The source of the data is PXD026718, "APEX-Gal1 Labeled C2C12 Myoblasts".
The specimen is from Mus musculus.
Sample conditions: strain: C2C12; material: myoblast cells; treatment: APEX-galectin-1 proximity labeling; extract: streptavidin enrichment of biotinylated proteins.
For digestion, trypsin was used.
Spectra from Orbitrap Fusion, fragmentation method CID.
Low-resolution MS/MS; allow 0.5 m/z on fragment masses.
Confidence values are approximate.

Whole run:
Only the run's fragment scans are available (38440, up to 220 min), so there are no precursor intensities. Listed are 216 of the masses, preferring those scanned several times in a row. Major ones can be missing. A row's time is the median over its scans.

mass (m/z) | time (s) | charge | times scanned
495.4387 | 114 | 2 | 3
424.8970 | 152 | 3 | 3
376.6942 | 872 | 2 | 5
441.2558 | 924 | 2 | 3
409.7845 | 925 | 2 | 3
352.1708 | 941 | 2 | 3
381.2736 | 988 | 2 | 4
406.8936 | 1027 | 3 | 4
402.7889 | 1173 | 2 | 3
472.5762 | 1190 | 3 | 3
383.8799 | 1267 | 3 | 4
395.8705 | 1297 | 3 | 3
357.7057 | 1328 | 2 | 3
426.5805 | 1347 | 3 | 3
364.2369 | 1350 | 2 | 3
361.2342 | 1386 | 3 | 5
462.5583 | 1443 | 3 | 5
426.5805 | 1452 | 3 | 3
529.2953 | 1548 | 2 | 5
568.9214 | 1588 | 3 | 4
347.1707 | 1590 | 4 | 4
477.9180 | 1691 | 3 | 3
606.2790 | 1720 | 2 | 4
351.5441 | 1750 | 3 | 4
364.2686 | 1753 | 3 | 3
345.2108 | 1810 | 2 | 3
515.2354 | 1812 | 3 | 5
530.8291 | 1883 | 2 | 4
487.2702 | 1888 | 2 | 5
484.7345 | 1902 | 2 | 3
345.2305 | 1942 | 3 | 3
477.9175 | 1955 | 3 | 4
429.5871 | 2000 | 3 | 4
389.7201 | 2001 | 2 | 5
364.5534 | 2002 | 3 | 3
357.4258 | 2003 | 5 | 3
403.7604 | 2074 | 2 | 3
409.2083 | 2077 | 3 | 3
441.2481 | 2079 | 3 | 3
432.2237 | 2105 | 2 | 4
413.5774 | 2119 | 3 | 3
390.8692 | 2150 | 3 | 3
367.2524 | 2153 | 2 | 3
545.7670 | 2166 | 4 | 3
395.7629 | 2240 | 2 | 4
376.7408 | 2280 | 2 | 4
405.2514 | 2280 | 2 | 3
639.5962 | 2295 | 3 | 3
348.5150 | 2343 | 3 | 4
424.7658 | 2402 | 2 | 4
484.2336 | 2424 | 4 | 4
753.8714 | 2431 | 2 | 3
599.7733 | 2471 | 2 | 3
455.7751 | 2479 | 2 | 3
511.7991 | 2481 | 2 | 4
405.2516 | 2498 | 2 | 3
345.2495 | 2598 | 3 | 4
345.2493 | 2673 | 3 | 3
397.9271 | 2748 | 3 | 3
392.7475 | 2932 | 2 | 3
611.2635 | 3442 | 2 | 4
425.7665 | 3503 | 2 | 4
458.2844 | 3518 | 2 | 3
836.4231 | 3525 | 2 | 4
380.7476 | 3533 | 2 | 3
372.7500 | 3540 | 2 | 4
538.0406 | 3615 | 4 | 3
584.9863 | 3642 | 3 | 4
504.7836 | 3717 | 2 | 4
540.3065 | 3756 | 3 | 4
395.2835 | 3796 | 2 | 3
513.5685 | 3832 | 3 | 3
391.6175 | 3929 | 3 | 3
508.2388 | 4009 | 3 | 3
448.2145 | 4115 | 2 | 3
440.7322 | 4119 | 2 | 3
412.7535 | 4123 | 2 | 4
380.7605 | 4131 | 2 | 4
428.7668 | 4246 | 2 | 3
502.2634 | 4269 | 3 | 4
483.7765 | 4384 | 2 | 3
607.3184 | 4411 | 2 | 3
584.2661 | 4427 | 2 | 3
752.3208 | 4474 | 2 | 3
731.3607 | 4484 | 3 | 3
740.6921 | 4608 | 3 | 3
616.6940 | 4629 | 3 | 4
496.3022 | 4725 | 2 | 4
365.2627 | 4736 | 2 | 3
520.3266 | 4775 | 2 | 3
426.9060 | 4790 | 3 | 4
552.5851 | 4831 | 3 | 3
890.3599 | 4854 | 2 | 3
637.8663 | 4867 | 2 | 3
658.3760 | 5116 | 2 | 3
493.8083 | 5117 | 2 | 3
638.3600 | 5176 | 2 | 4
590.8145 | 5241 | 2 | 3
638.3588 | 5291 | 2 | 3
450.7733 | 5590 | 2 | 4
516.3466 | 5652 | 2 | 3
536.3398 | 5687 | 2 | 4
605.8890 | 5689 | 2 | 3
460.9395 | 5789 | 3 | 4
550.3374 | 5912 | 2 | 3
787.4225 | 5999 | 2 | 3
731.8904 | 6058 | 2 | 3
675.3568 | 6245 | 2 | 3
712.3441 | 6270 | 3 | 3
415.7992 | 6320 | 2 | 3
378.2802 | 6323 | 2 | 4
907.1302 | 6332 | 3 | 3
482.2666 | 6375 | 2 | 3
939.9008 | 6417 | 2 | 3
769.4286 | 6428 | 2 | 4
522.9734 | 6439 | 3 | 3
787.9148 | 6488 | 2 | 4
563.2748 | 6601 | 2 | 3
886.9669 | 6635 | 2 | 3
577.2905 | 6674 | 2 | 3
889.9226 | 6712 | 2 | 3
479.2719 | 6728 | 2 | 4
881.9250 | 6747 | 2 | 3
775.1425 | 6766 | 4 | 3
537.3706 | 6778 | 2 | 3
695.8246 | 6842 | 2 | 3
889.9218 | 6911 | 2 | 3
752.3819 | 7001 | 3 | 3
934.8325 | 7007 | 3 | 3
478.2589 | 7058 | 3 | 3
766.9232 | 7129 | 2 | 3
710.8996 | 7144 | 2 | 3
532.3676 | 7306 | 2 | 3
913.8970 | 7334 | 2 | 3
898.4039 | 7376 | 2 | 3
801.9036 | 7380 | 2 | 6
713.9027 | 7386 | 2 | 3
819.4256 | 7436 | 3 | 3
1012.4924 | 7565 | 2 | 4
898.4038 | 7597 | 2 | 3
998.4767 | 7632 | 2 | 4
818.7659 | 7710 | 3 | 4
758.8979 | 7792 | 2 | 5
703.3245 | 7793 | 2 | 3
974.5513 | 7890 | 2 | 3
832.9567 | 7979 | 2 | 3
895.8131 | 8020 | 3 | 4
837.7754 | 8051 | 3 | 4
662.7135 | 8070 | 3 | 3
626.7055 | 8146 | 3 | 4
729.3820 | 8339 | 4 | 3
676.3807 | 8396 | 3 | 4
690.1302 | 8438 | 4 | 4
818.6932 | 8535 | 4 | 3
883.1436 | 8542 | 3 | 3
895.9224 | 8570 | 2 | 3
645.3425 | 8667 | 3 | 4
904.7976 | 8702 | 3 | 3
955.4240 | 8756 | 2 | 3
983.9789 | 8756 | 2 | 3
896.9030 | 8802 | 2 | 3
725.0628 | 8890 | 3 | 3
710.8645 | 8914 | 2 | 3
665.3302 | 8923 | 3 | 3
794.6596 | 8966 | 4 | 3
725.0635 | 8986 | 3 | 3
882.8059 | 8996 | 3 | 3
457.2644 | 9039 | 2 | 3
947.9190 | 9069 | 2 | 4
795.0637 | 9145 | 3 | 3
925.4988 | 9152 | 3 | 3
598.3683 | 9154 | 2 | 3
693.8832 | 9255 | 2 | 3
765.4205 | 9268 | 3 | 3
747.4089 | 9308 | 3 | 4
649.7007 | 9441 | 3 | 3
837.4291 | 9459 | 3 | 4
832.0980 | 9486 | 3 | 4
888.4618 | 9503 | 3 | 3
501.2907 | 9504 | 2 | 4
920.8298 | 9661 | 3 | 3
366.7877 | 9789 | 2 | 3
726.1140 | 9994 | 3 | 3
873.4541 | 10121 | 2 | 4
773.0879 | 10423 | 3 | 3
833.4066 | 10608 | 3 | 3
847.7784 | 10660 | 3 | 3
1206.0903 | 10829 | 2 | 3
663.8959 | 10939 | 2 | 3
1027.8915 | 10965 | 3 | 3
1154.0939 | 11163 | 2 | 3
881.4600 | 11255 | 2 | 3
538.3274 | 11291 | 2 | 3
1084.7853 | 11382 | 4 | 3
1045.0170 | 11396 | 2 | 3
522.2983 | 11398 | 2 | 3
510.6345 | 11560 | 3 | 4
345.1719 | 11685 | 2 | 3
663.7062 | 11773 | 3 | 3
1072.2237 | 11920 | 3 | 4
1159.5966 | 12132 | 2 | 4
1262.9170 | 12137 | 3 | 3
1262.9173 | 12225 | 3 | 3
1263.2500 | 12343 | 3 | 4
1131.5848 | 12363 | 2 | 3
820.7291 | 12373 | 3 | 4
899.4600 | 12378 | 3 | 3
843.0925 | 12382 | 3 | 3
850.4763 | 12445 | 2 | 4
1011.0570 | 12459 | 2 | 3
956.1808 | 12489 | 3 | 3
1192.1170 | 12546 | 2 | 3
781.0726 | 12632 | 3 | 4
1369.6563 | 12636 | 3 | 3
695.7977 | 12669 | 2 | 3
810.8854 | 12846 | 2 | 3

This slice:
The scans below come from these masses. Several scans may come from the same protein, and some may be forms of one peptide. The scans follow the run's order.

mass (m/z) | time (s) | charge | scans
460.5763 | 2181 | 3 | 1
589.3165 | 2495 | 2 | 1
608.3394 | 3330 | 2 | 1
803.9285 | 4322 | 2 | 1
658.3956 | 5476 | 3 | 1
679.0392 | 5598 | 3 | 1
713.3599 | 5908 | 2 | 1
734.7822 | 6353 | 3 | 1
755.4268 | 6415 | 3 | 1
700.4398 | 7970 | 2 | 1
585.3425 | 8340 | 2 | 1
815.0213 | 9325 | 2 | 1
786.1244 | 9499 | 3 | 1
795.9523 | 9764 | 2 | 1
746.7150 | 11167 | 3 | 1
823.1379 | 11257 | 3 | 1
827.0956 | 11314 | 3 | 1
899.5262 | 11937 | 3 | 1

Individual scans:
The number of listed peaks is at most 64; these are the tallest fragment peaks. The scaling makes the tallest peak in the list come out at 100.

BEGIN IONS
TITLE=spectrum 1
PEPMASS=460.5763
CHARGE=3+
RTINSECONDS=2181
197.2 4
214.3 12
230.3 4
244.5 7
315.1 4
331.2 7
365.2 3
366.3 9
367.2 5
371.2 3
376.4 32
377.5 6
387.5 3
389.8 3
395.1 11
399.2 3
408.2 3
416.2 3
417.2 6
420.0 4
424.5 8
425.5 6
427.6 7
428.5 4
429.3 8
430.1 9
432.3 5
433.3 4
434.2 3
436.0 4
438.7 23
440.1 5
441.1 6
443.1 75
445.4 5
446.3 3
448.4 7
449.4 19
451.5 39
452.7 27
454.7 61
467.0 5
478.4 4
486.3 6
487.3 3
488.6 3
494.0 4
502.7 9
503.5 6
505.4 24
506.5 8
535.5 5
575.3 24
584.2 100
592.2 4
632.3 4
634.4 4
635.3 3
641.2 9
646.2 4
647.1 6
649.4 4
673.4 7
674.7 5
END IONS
Peak assignments:
b2 214.3
y4++ 366.3
y1 376.4
y1 M+1 377.5
y5++ 395.1
b9-H2O++ or y6-H2O++ 429.3
b4 448.4
precursor-H2O+++ 454.7
b10++ 502.7
y2 or b5 505.4
y9++ 584.2
y10++ 641.2
b7 649.4
First choice: VNPHGSGPEEK[TMT6plex] 0.99
From: Glypican-1 (Gpc1, Q9QZF2)

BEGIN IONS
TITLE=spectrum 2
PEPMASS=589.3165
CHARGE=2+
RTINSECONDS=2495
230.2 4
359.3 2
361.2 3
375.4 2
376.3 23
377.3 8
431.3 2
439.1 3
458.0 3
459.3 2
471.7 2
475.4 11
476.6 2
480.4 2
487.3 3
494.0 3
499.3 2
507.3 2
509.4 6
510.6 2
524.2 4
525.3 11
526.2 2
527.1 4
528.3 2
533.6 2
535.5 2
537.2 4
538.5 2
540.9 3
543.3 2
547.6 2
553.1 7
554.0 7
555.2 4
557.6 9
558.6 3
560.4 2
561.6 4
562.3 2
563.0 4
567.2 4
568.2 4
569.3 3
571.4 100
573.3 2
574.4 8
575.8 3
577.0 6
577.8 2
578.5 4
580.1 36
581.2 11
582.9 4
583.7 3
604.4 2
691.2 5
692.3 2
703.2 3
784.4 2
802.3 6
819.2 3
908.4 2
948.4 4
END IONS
Peak assignments:
b2 230.2
y1 376.3
y1 M+1 377.3
y2 475.4
y2 M+1 476.6
b4 487.3
b5 574.4
precursor-H2O++ 580.1
y3 604.4
b6 703.2
First choice: TQEQSEVK[TMT6plex] 0.99
From: Zinc transporter ZIP10 (Slc39a10, Q6P5F6)

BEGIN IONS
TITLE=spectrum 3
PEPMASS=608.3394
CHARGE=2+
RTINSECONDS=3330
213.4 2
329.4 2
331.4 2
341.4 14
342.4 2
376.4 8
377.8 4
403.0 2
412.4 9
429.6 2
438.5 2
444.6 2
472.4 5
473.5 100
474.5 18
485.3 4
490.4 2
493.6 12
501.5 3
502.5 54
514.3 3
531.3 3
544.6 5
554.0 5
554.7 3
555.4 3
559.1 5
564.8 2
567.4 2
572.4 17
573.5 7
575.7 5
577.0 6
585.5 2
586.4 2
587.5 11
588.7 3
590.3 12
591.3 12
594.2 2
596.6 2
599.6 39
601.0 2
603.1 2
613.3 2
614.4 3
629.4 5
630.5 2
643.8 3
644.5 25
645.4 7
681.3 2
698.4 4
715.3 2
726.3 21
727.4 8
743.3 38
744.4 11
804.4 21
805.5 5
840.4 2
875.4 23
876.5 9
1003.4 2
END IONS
Peak assignments:
b2 213.4
b3 341.4
y1 376.4
b4 412.4
y6++ 438.5
y2 473.5
y2 M+1 474.5
y7++ 502.5
y8++ 559.1
b5 572.4
b5 M+1 573.5
y3 587.5
precursor-H2O++ 599.6
b6 629.4
b6 M+1 630.5
y4 644.5
y4 M+1 645.4
b7-NH3 726.3
b7-NH3 M+1 727.4
b7 743.3
b7 M+1 744.4
y5 804.4
y5 M+1 805.5
b8 840.4
y6 875.4
y6 M+1 876.5
First choice: VIQAC[Carbamidomethyl]GNPK[TMT6plex] 0.99
From: Glypican-1 (Gpc1, Q9QZF2)

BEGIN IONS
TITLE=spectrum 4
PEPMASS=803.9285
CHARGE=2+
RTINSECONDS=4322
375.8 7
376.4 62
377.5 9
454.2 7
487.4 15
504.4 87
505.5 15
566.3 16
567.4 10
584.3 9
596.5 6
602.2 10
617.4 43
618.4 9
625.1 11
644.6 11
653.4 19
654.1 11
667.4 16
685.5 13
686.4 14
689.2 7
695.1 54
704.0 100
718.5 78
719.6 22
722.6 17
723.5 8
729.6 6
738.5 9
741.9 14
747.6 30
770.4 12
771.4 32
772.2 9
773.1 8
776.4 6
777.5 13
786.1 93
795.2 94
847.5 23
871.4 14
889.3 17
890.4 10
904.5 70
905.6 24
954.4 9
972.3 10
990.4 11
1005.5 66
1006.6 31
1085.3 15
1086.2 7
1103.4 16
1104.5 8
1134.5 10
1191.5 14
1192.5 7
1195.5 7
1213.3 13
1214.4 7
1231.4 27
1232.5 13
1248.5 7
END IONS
Peak assignments:
y1 376.4
y1 M+1 377.5
y2 504.4
y2 M+1 505.5
b7-H2O 584.3
y9++ 596.5
b7 602.2
y3 617.4
y3 M+1 618.4
y10++ 625.1
y11++ 653.4
b8-H2O 685.5
y12++ 704.0
y4 718.5
y4 M+1 719.6
y13++ 747.6
precursor-H2O++ 795.2
y5 847.5
b10-H2O 871.4
b10 889.3
b10 M+1 890.4
y6 904.5
y6 M+1 905.6
b11-H2O 972.3
b11 990.4
y7 1005.5
y7 M+1 1006.6
b12 1103.4
b12 M+1 1104.5
y8 1134.5
y9 1191.5
y9 M+1 1192.5
b13 1231.4
b13 M+1 1232.5
y10 1248.5
First choice: ISTGGGETGETLQK[TMT6plex] 0.99
From: Periostin (Postn, Q62009)

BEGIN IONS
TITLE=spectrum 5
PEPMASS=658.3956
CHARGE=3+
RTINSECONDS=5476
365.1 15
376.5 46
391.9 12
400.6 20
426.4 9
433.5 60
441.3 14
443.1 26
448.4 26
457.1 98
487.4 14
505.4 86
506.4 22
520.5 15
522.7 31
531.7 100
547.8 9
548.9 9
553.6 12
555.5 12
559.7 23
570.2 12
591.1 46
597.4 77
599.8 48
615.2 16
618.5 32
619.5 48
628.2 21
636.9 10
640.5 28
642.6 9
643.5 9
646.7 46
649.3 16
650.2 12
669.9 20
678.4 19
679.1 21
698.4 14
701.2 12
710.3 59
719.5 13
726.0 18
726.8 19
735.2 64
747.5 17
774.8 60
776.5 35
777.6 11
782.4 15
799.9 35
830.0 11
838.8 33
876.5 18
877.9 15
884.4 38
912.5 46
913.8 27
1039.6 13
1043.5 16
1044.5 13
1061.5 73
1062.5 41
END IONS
Peak assignments:
y1 376.5
b4 426.4
b6++ 457.1
y2-H2O 487.4
y2 or b7++ 505.4
y8++ 531.7
b8++ 548.9
b5 555.5
y12+++ 597.4
b9++ 599.8
y3 618.5
b10++ 628.2
b11++ 678.4
y9++ 710.3
y4 719.5
b12++ 735.2
y10++ 774.8
y5 776.5
y5 M+1 777.6
b13++ 799.9
y11++ 838.8
b6 912.5
y8 1061.5
y8 M+1 1062.5
First choice: LALQEK[TMT6plex]PSTGTLEK[TMT6plex] 0.99
From: Glypican-1 (Gpc1, Q9QZF2)

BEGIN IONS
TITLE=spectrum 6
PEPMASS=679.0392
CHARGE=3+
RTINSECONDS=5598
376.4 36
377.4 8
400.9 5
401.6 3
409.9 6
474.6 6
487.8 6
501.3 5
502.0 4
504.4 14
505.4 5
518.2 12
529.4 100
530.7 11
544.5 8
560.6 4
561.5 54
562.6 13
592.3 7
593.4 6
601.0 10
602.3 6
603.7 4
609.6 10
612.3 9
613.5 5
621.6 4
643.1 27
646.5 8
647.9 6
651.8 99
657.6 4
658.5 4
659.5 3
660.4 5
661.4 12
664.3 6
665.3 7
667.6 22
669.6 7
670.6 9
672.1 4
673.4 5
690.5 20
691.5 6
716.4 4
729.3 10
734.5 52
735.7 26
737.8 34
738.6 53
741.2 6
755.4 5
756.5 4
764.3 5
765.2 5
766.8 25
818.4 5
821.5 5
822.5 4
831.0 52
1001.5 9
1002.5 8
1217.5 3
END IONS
Peak assignments:
y1 376.4
y1 M+1 377.4
y2 504.4
y2 M+1 505.4
y7++ 518.2
y3-NH3 or b11++ 544.5
y3 561.5
y3 M+1 562.6
b12++ 609.6
y10++ 651.8
y4 690.5
y4 M+1 691.5
b7-H2O 716.4
b14-H2O++ or b14-NH3++ 729.3
b7 734.5
b7 M+1 735.7
b14++ 737.8
b15++ 766.8
y5 818.4
b10 1001.5
First choice: TPLTHALPGLSEQEGQK[TMT6plex] 0.99
From: Glypican-1 (Gpc1, Q9QZF2)

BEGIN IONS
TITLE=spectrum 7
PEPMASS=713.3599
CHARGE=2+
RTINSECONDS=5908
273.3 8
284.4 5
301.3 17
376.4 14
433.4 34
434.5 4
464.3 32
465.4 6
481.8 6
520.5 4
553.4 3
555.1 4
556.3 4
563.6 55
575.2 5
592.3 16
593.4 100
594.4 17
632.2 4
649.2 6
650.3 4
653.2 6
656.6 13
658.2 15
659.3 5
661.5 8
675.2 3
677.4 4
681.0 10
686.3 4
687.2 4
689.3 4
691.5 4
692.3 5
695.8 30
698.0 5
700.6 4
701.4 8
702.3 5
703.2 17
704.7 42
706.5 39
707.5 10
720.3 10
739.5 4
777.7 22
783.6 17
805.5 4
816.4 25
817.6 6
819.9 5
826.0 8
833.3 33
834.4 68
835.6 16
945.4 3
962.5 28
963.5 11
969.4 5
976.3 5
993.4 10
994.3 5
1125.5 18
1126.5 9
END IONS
Peak assignments:
a2 273.3
b2 301.3
y1 376.4
y2 433.4
y2 M+1 434.5
b3 464.3
b3 M+1 465.4
y7++ 481.8
y8++ 563.6
b4-NH3 575.2
b4 592.3
y3 593.4
y3 M+1 594.4
b5-NH3 632.2
b5 649.2
y9++ 656.6
a6 692.3
b6-NH3 703.2
precursor-H2O++ 704.7
y4 706.5
y4 M+1 707.5
b6 720.3
y5 777.7
a7 805.5
b7-NH3 816.4
b7 833.3
y6 834.4
y6 M+1 835.6
y7 962.5
y7 M+1 963.5
b8-NH3 976.3
b8 993.4
b8 M+1 994.3
y8 1125.5
y8 M+1 1126.5
First choice: NWYQGAIC[Carbamidomethyl]GK[TMT6plex] 0.99
From: Periostin (Postn, Q62009)

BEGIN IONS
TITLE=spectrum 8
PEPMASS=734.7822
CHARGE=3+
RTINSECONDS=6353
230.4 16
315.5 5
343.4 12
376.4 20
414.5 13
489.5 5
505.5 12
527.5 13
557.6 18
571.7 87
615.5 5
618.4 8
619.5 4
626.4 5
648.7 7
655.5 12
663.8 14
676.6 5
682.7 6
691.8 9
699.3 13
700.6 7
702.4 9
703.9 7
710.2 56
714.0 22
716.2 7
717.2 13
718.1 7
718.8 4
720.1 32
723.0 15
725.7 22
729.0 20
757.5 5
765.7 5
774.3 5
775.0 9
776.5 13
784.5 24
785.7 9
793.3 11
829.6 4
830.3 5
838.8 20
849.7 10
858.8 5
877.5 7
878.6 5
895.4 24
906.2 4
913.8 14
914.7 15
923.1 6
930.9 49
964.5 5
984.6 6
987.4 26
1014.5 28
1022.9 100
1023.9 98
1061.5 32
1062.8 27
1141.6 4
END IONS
Compared with scan 5, the neutral mass is about 229.16 Da heavier. Recurring here: scan 5's y1, y3, y5, y8, y9++ and y11++. Moved by the same mass, divided by the ion's charge: that scan's b4 to 655.5, b5 to 784.5, b6 to 1141.6, b6++ to 571.7, b8++ to 663.8.
Peak assignments:
y1 376.4
b2 414.5
y2 505.5
b3 527.5
b6++ 571.7
y3 618.4
b4 655.5
b8++ 663.8
y4-NH3 702.4
y9++ 710.2
b9++ 714.0
precursor-H2O+++ 729.0
y5 776.5
b5 784.5
b5 M+1 785.7
b11++ 793.3
y11-H2O++ 829.6
y11++ 838.8
b12++ 849.7
y6 877.5
y12++ 895.4
y13++ 930.9
y7 964.5
y8 1061.5
b6 1141.6
First choice: [TMT6plex]-LALQEK[TMT6plex]PSTGTLEK[TMT6plex] 0.99
From: Glypican-1 (Gpc1, Q9QZF2)

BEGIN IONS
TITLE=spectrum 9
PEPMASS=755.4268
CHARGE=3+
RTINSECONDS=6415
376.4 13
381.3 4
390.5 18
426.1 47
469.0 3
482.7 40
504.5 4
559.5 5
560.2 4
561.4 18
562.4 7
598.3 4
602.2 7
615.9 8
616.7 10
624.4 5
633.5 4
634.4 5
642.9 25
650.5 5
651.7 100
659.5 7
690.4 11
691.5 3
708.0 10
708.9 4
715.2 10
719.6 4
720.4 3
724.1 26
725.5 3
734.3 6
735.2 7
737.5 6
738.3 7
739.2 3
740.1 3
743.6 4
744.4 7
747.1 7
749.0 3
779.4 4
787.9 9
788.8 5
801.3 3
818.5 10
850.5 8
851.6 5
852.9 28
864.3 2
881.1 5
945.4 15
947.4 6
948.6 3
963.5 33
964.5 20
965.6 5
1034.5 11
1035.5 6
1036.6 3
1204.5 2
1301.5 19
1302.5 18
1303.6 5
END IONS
Against scan 6, the neutral mass is about 229.16 Da heavier. Shared peaks include that scan's y1, y2, y3, y4, y5 and y10++. Shifted by that mass, divided by the ion's charge: scan 6's b7 to 963.5, b12++ to 724.1, b15++ to 881.1.
Peak assignments:
y1 376.4
b5++ 390.5
b6++ 426.1
b7++ 482.7
y2 504.5
b9++ 559.5
y3 561.4
y3 M+1 562.4
b10++ 615.9
b4-H2O 624.4
y10++ 651.7
b11++ 659.5
y4 690.4
y4 M+1 691.5
y11++ 708.0
b12-H2O++ 715.2
b12++ 724.1
y12++ 743.6
b5 779.4
b13++ 787.9
y5 818.5
b6 850.5
b6 M+1 851.6
b14++ 852.9
b15++ 881.1
b16++ 945.4
y6 947.4
y6 M+1 948.6
b7 963.5
b7 M+1 964.5
y7 1034.5
y7 M+1 1035.5
y10 1301.5
y10 M+1 1302.5
First choice: [TMT6plex]-TPLTHALPGLSEQEGQK[TMT6plex] 0.99
From: Glypican-1 (Gpc1, Q9QZF2)

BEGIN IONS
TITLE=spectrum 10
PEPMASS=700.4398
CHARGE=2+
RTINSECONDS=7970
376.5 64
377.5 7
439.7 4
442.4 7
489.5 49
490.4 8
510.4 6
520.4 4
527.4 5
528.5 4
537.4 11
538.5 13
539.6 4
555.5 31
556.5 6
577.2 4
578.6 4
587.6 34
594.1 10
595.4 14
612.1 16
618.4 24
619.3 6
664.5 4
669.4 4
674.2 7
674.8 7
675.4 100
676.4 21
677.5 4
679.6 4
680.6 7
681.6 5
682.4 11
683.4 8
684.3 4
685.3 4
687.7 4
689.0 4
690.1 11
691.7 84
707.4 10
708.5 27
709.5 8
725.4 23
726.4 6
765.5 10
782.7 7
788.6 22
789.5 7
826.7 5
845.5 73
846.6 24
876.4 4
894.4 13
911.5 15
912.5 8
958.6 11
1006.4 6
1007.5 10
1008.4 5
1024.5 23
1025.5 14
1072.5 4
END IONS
Peak assignments:
y1 376.5
y1 M+1 377.5
b4 442.4
y2 489.5
y2 M+1 490.4
b5-H2O 537.4
b5 555.5
b5 M+1 556.5
y9++ 587.6
b6-NH3 595.4
y3 618.4
y3 M+1 619.3
y4 675.4
y4 M+1 676.4
precursor-H2O++ 691.7
b7-H2O 707.4
b7-NH3 708.5
b7-NH3 M+1 709.5
b7 725.4
b7 M+1 726.4
b8-NH3 765.5
b8 782.7
y5 788.6
y5 M+1 789.5
y6 845.5
y6 M+1 846.6
b9-NH3 894.4
b9 911.5
b9 M+1 912.5
y7 958.6
b10-NH3 1007.5
b10-NH3 M+1 1008.4
b10 1024.5
b10 M+1 1025.5
y8 1072.5
First choice: LLTNLGLGEIK[TMT6plex] 0.99
From: Zinc transporter ZIP10 (Slc39a10, Q6P5F6)

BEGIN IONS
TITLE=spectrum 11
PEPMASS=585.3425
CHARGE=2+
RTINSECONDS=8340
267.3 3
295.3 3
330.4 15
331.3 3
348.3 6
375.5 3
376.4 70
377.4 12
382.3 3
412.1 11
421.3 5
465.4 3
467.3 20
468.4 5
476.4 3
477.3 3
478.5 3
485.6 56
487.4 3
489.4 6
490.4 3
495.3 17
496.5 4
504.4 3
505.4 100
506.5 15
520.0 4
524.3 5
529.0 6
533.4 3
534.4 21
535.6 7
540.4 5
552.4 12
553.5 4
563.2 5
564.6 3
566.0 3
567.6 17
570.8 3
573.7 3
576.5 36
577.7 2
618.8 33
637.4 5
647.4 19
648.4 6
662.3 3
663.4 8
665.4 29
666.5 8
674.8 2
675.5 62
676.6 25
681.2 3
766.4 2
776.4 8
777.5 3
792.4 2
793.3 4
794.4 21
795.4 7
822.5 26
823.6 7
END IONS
Peak assignments:
b3-H2O 330.4
b3 348.3
y1 376.4
y1 M+1 377.4
y5++ 412.1
a4 467.3
b4-H2O 477.3
y6++ 485.6
y2-H2O 487.4
b4 495.3
b4 M+1 496.5
y2 505.4
y2 M+1 506.5
b5-H2O 534.4
b5-H2O M+1 535.6
b5 552.4
b5 M+1 553.5
precursor-H2O++ 576.5
y3 618.8
b6-H2O 647.4
b6-H2O M+1 648.4
b6 665.4
b6 M+1 666.5
y4 675.5
y4 M+1 676.6
b7-H2O 776.4
b7-H2O M+1 777.5
b7 794.4
b7 M+1 795.4
y5 822.5
y5 M+1 823.6
First choice: LSFFGLEK[TMT6plex] 0.99
From: Zinc transporter ZIP10 (Slc39a10, Q6P5F6)

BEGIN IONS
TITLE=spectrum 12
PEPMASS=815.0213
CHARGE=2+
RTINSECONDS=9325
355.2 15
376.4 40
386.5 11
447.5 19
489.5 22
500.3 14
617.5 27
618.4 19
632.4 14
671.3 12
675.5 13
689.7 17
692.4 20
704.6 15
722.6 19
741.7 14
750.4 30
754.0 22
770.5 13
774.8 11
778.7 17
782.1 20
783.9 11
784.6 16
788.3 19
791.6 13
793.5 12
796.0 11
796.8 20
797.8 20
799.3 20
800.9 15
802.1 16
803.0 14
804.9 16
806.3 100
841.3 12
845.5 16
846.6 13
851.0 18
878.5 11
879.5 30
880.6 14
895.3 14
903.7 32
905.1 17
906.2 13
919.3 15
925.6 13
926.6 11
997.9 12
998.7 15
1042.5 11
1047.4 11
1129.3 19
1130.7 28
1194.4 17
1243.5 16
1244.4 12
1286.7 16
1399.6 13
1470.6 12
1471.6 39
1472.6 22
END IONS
Relative to scan 10, this peptide measures about 229.16 Da heavier. The peaks in common include that scan's y1, y2, y4 and y6. Moved by the same mass: that scan's b4 to 671.3, b5 to 784.6.
Peak assignments:
y1 376.4
y2 489.5
b4 671.3
y4 675.5
y5-H2O 770.5
b5 784.6
precursor-H2O++ 806.3
y6 845.5
y10 1286.7
First choice: [TMT6plex]-LLTNLGLGEIK[TMT6plex] 0.99
From: Zinc transporter ZIP10 (Slc39a10, Q6P5F6)

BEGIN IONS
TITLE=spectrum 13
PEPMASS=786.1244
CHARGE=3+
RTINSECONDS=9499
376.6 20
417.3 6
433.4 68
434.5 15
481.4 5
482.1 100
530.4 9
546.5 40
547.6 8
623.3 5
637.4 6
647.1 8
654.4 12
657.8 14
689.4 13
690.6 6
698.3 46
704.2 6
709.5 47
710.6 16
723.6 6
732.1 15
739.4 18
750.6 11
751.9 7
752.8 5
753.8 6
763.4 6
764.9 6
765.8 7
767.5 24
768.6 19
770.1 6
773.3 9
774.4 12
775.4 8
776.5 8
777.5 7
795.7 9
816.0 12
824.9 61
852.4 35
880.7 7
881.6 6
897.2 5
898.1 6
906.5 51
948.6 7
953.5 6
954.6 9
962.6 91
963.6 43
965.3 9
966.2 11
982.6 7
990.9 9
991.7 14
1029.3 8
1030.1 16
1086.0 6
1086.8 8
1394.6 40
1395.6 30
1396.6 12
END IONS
Peak assignments:
y2 433.4
y2 M+1 434.5
y7++ 482.1
y3 546.5
y3 M+1 547.6
b6-NH3 637.4
b6 654.4
y10++ 657.8
b12++ 698.3
y4 709.5
y4 M+1 710.6
b7-NH3 750.6
b7 767.5
y12++ 795.7
b15++ 824.9
y13++ 852.4
b8 880.7
b16-H2O++ 897.2
b16++ 906.5
y7 962.6
y7 M+1 963.6
First choice: NALQNIILYHLTPGVYIGK[TMT6plex] 0.99
From: Periostin (Postn, Q62009)

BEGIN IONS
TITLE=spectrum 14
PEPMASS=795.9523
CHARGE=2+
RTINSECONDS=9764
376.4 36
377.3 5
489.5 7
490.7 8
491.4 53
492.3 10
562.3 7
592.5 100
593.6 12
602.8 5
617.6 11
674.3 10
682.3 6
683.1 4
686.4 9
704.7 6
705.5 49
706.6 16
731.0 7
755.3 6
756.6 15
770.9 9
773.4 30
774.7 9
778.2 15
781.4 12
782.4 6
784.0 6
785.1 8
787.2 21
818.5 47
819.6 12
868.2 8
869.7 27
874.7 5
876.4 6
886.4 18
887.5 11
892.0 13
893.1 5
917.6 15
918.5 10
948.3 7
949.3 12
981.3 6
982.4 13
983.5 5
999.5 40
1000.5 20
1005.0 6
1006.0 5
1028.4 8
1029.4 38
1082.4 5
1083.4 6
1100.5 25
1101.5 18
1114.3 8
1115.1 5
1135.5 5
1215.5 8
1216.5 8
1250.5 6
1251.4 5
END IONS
Peak assignments:
y1 376.4
y1 M+1 377.3
y2 491.4
y2 M+1 492.3
y3 592.5
y3 M+1 593.6
b6 674.3
y4 705.5
y4 M+1 706.6
b7-H2O 755.3
b7 773.4
precursor-H2O++ 787.2
y5 818.5
y5 M+1 819.6
b8 886.4
b8 M+1 887.5
y6 917.6
y6 M+1 918.5
b9-NH3 982.4
b9-NH3 M+1 983.5
b9 999.5
b9 M+1 1000.5
b10 1100.5
b10 M+1 1101.5
b11 1215.5
b11 M+1 1216.5
First choice: NLLDSMVLITDK[TMT6plex] 0.99
From: Glypican-1 (Gpc1, Q9QZF2)

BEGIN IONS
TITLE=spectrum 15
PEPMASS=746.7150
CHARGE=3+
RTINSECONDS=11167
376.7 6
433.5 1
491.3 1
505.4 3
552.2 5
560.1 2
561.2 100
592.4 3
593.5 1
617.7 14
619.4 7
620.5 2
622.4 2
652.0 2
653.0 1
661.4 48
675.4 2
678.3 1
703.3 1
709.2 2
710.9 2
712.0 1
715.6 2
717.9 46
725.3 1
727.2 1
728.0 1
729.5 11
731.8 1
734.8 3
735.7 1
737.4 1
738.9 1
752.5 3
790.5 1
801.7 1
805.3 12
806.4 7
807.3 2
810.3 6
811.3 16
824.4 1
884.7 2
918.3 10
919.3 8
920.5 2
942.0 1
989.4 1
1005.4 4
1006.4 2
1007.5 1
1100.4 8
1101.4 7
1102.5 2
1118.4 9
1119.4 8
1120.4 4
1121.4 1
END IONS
Peak assignments:
y4++ 376.7
y2 505.4
y8++ 561.2
y3 592.4
y3 M+1 593.5
y9++ 617.7
b5 619.4
b5 M+1 620.5
y10-H2O++ 652.0
y10++ 661.4
y4 752.5
b6 805.3
b6 M+1 806.4
b7 918.3
b9 1118.4
b9 M+1 1119.4
First choice: DIQDFWISLPGTLC[Carbamidomethyl]SEK[TMT6plex] 0.99
From: Glypican-1 (Gpc1, Q9QZF2)

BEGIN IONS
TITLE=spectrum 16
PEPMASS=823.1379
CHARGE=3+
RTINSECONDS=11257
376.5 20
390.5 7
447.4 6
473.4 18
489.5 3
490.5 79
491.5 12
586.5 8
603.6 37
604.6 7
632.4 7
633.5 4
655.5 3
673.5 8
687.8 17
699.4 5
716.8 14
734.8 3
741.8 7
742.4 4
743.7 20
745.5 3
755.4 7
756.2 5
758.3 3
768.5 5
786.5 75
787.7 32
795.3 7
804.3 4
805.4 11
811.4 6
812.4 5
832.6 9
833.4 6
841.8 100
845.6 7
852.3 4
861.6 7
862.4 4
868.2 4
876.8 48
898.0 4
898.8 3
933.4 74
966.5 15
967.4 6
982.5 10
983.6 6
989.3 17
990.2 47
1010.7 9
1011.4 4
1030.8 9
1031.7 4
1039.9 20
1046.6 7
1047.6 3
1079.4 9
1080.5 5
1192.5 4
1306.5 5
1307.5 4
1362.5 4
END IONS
Peak assignments:
y1 376.5
b3 390.5
y2-NH3 473.4
y2 490.5
y2 M+1 491.5
y3-NH3 586.5
y3 603.6
y3 M+1 604.6
b6-H2O 655.5
b6 673.5
y4 716.8
y11++ 743.7
b7-H2O 768.5
b7 786.5
y13-H2O++ 832.6
y13++ 841.8
y5 845.6
b16++ 876.8
b17++ 933.4
y16-H2O++ or b9 982.5
y17-H2O++ 1030.8
y17++ or b10 1039.9
First choice: LLYPADIPVGNDQLLELLNK[TMT6plex] 0.99
From: Periostin (Postn, Q62009)

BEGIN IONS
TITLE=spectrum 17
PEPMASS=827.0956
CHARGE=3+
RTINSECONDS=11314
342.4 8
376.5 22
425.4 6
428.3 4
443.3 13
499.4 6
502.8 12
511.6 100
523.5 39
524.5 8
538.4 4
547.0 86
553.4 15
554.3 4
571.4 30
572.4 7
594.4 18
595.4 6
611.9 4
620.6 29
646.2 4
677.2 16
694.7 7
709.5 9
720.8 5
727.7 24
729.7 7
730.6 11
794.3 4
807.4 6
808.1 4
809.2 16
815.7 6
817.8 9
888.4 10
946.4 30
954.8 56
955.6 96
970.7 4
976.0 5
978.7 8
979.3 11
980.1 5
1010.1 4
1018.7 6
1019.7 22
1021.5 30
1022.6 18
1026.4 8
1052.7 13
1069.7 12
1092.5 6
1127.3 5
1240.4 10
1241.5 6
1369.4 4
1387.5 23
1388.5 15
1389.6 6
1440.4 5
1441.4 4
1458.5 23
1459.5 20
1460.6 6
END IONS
Peak assignments:
b3 342.4
y1 376.5
b4-H2O 425.4
b4 443.3
y7++ 511.6
y2 523.5
y2 M+1 524.5
y8++ 547.0
b5-H2O 553.4
b5 571.4
b5 M+1 572.4
y3 594.4
y3 M+1 595.4
y9++ or b11++ 620.6
y10++ 677.2
y4 709.5
y11++ 727.7
y15++ 954.8
b18++ 979.3
y16-H2O++ 1010.1
y7 1021.5
y7 M+1 1022.6
b9 1026.4
b19++ 1052.7
y17++ 1069.7
y8 1092.5
b12 1387.5
b12 M+1 1388.5
First choice: DLLTQPGDWTLFAPTNDAFK[TMT6plex] 0.99
From: Periostin (Postn, Q62009)

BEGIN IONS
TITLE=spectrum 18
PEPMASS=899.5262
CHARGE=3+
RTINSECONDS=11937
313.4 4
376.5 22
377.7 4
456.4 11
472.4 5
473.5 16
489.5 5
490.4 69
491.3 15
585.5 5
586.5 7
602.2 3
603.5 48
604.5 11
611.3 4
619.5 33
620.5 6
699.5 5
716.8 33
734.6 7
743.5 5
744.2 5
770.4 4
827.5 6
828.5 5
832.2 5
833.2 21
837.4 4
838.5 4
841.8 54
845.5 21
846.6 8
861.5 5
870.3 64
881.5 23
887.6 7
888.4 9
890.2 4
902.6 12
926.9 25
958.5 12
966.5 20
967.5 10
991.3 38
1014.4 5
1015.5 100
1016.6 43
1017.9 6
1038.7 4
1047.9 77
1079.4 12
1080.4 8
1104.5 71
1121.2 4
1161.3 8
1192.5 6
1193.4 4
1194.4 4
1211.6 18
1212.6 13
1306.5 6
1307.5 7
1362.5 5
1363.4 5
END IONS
Relative to scan 16, the neutral mass is about 229.16 Da heavier. Recurring here: that scan's y1, y2, y3, y5, y11++ and y13++. Moved by the same mass, divided by the ion's charge: scan 16's b3 to 619.5, b6 to 902.6, b7 to 1015.5, b17++ to 1047.9.
Peak assignments:
y1 376.5
y1 M+1 377.7
b2 456.4
y2-H2O 472.4
y2-NH3 473.5
y2 490.4
y2 M+1 491.3
y3-H2O 585.5
y3-NH3 586.5
y3 603.5
y3 M+1 604.5
b3 619.5
b3 M+1 620.5
y4 or b4 716.8
y11-H2O++ 734.6
y11++ 743.5
y5-H2O 827.5
y13++ 841.8
y5 845.5
y5 M+1 846.6
b14++ 870.3
b6 902.6
b15++ 926.9
y6 958.5
y16++ or b16++ 991.3
b7 1015.5
b7 M+1 1016.6
b17-H2O++ 1038.7
b17++ 1047.9
b18++ 1104.5
y18++ 1121.2
b19++ 1161.3
b9 1211.6
b9 M+1 1212.6
First choice: [TMT6plex]-LLYPADIPVGNDQLLELLNK[TMT6plex] 0.99
From: Periostin (Postn, Q62009)

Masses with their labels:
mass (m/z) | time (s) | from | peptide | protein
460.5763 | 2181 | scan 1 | VNPHGSGPEEK[TMT6plex] | Gpc1
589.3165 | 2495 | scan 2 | TQEQSEVK[TMT6plex] | Slc39a10
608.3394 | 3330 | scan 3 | VIQAC[Carbamidomethyl]GNPK[TMT6plex] | Gpc1
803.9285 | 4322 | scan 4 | ISTGGGETGETLQK[TMT6plex] | Postn
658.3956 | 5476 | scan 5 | LALQEK[TMT6plex]PSTGTLEK[TMT6plex] | Gpc1
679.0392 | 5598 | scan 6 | TPLTHALPGLSEQEGQK[TMT6plex] | Gpc1
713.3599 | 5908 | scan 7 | NWYQGAIC[Carbamidomethyl]GK[TMT6plex] | Postn
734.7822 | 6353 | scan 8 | [TMT6plex]-LALQEK[TMT6plex]PSTGTLEK[TMT6plex] | Gpc1
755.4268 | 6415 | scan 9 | [TMT6plex]-TPLTHALPGLSEQEGQK[TMT6plex] | Gpc1
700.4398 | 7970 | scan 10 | LLTNLGLGEIK[TMT6plex] | Slc39a10
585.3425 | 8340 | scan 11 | LSFFGLEK[TMT6plex] | Slc39a10
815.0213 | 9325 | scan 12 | [TMT6plex]-LLTNLGLGEIK[TMT6plex] | Slc39a10
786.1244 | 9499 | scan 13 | NALQNIILYHLTPGVYIGK[TMT6plex] | Postn
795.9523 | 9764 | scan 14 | NLLDSMVLITDK[TMT6plex] | Gpc1
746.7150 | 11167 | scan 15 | DIQDFWISLPGTLC[Carbamidomethyl]SEK[TMT6plex] | Gpc1
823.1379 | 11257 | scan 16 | LLYPADIPVGNDQLLELLNK[TMT6plex] | Postn
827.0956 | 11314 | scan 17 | DLLTQPGDWTLFAPTNDAFK[TMT6plex] | Postn
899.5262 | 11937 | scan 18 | [TMT6plex]-LLYPADIPVGNDQLLELLNK[TMT6plex] | Postn

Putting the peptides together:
- Scans 1, 3, 5, 6, 8, 9, 14 and 15: 6 peptides of Glypican-1 (Gpc1, Q9QZF2). These scans cover residues 291-302, 338-357, 363-376, 387-403 and 511-527 of its 557 residues.
- Scans 2, 10, 11 and 12: 3 peptides of Zinc transporter ZIP10 (Slc39a10, Q6P5F6). These scans cover residues 77-95 and 220-227 of its 833 residues.
- Scans 4, 7, 13, 16, 17 and 18: 5 peptides of Periostin (Postn, Q62009). These scans cover residues 64-73, 525-544, 559-577, 629-648 and 767-780 of its 838 residues.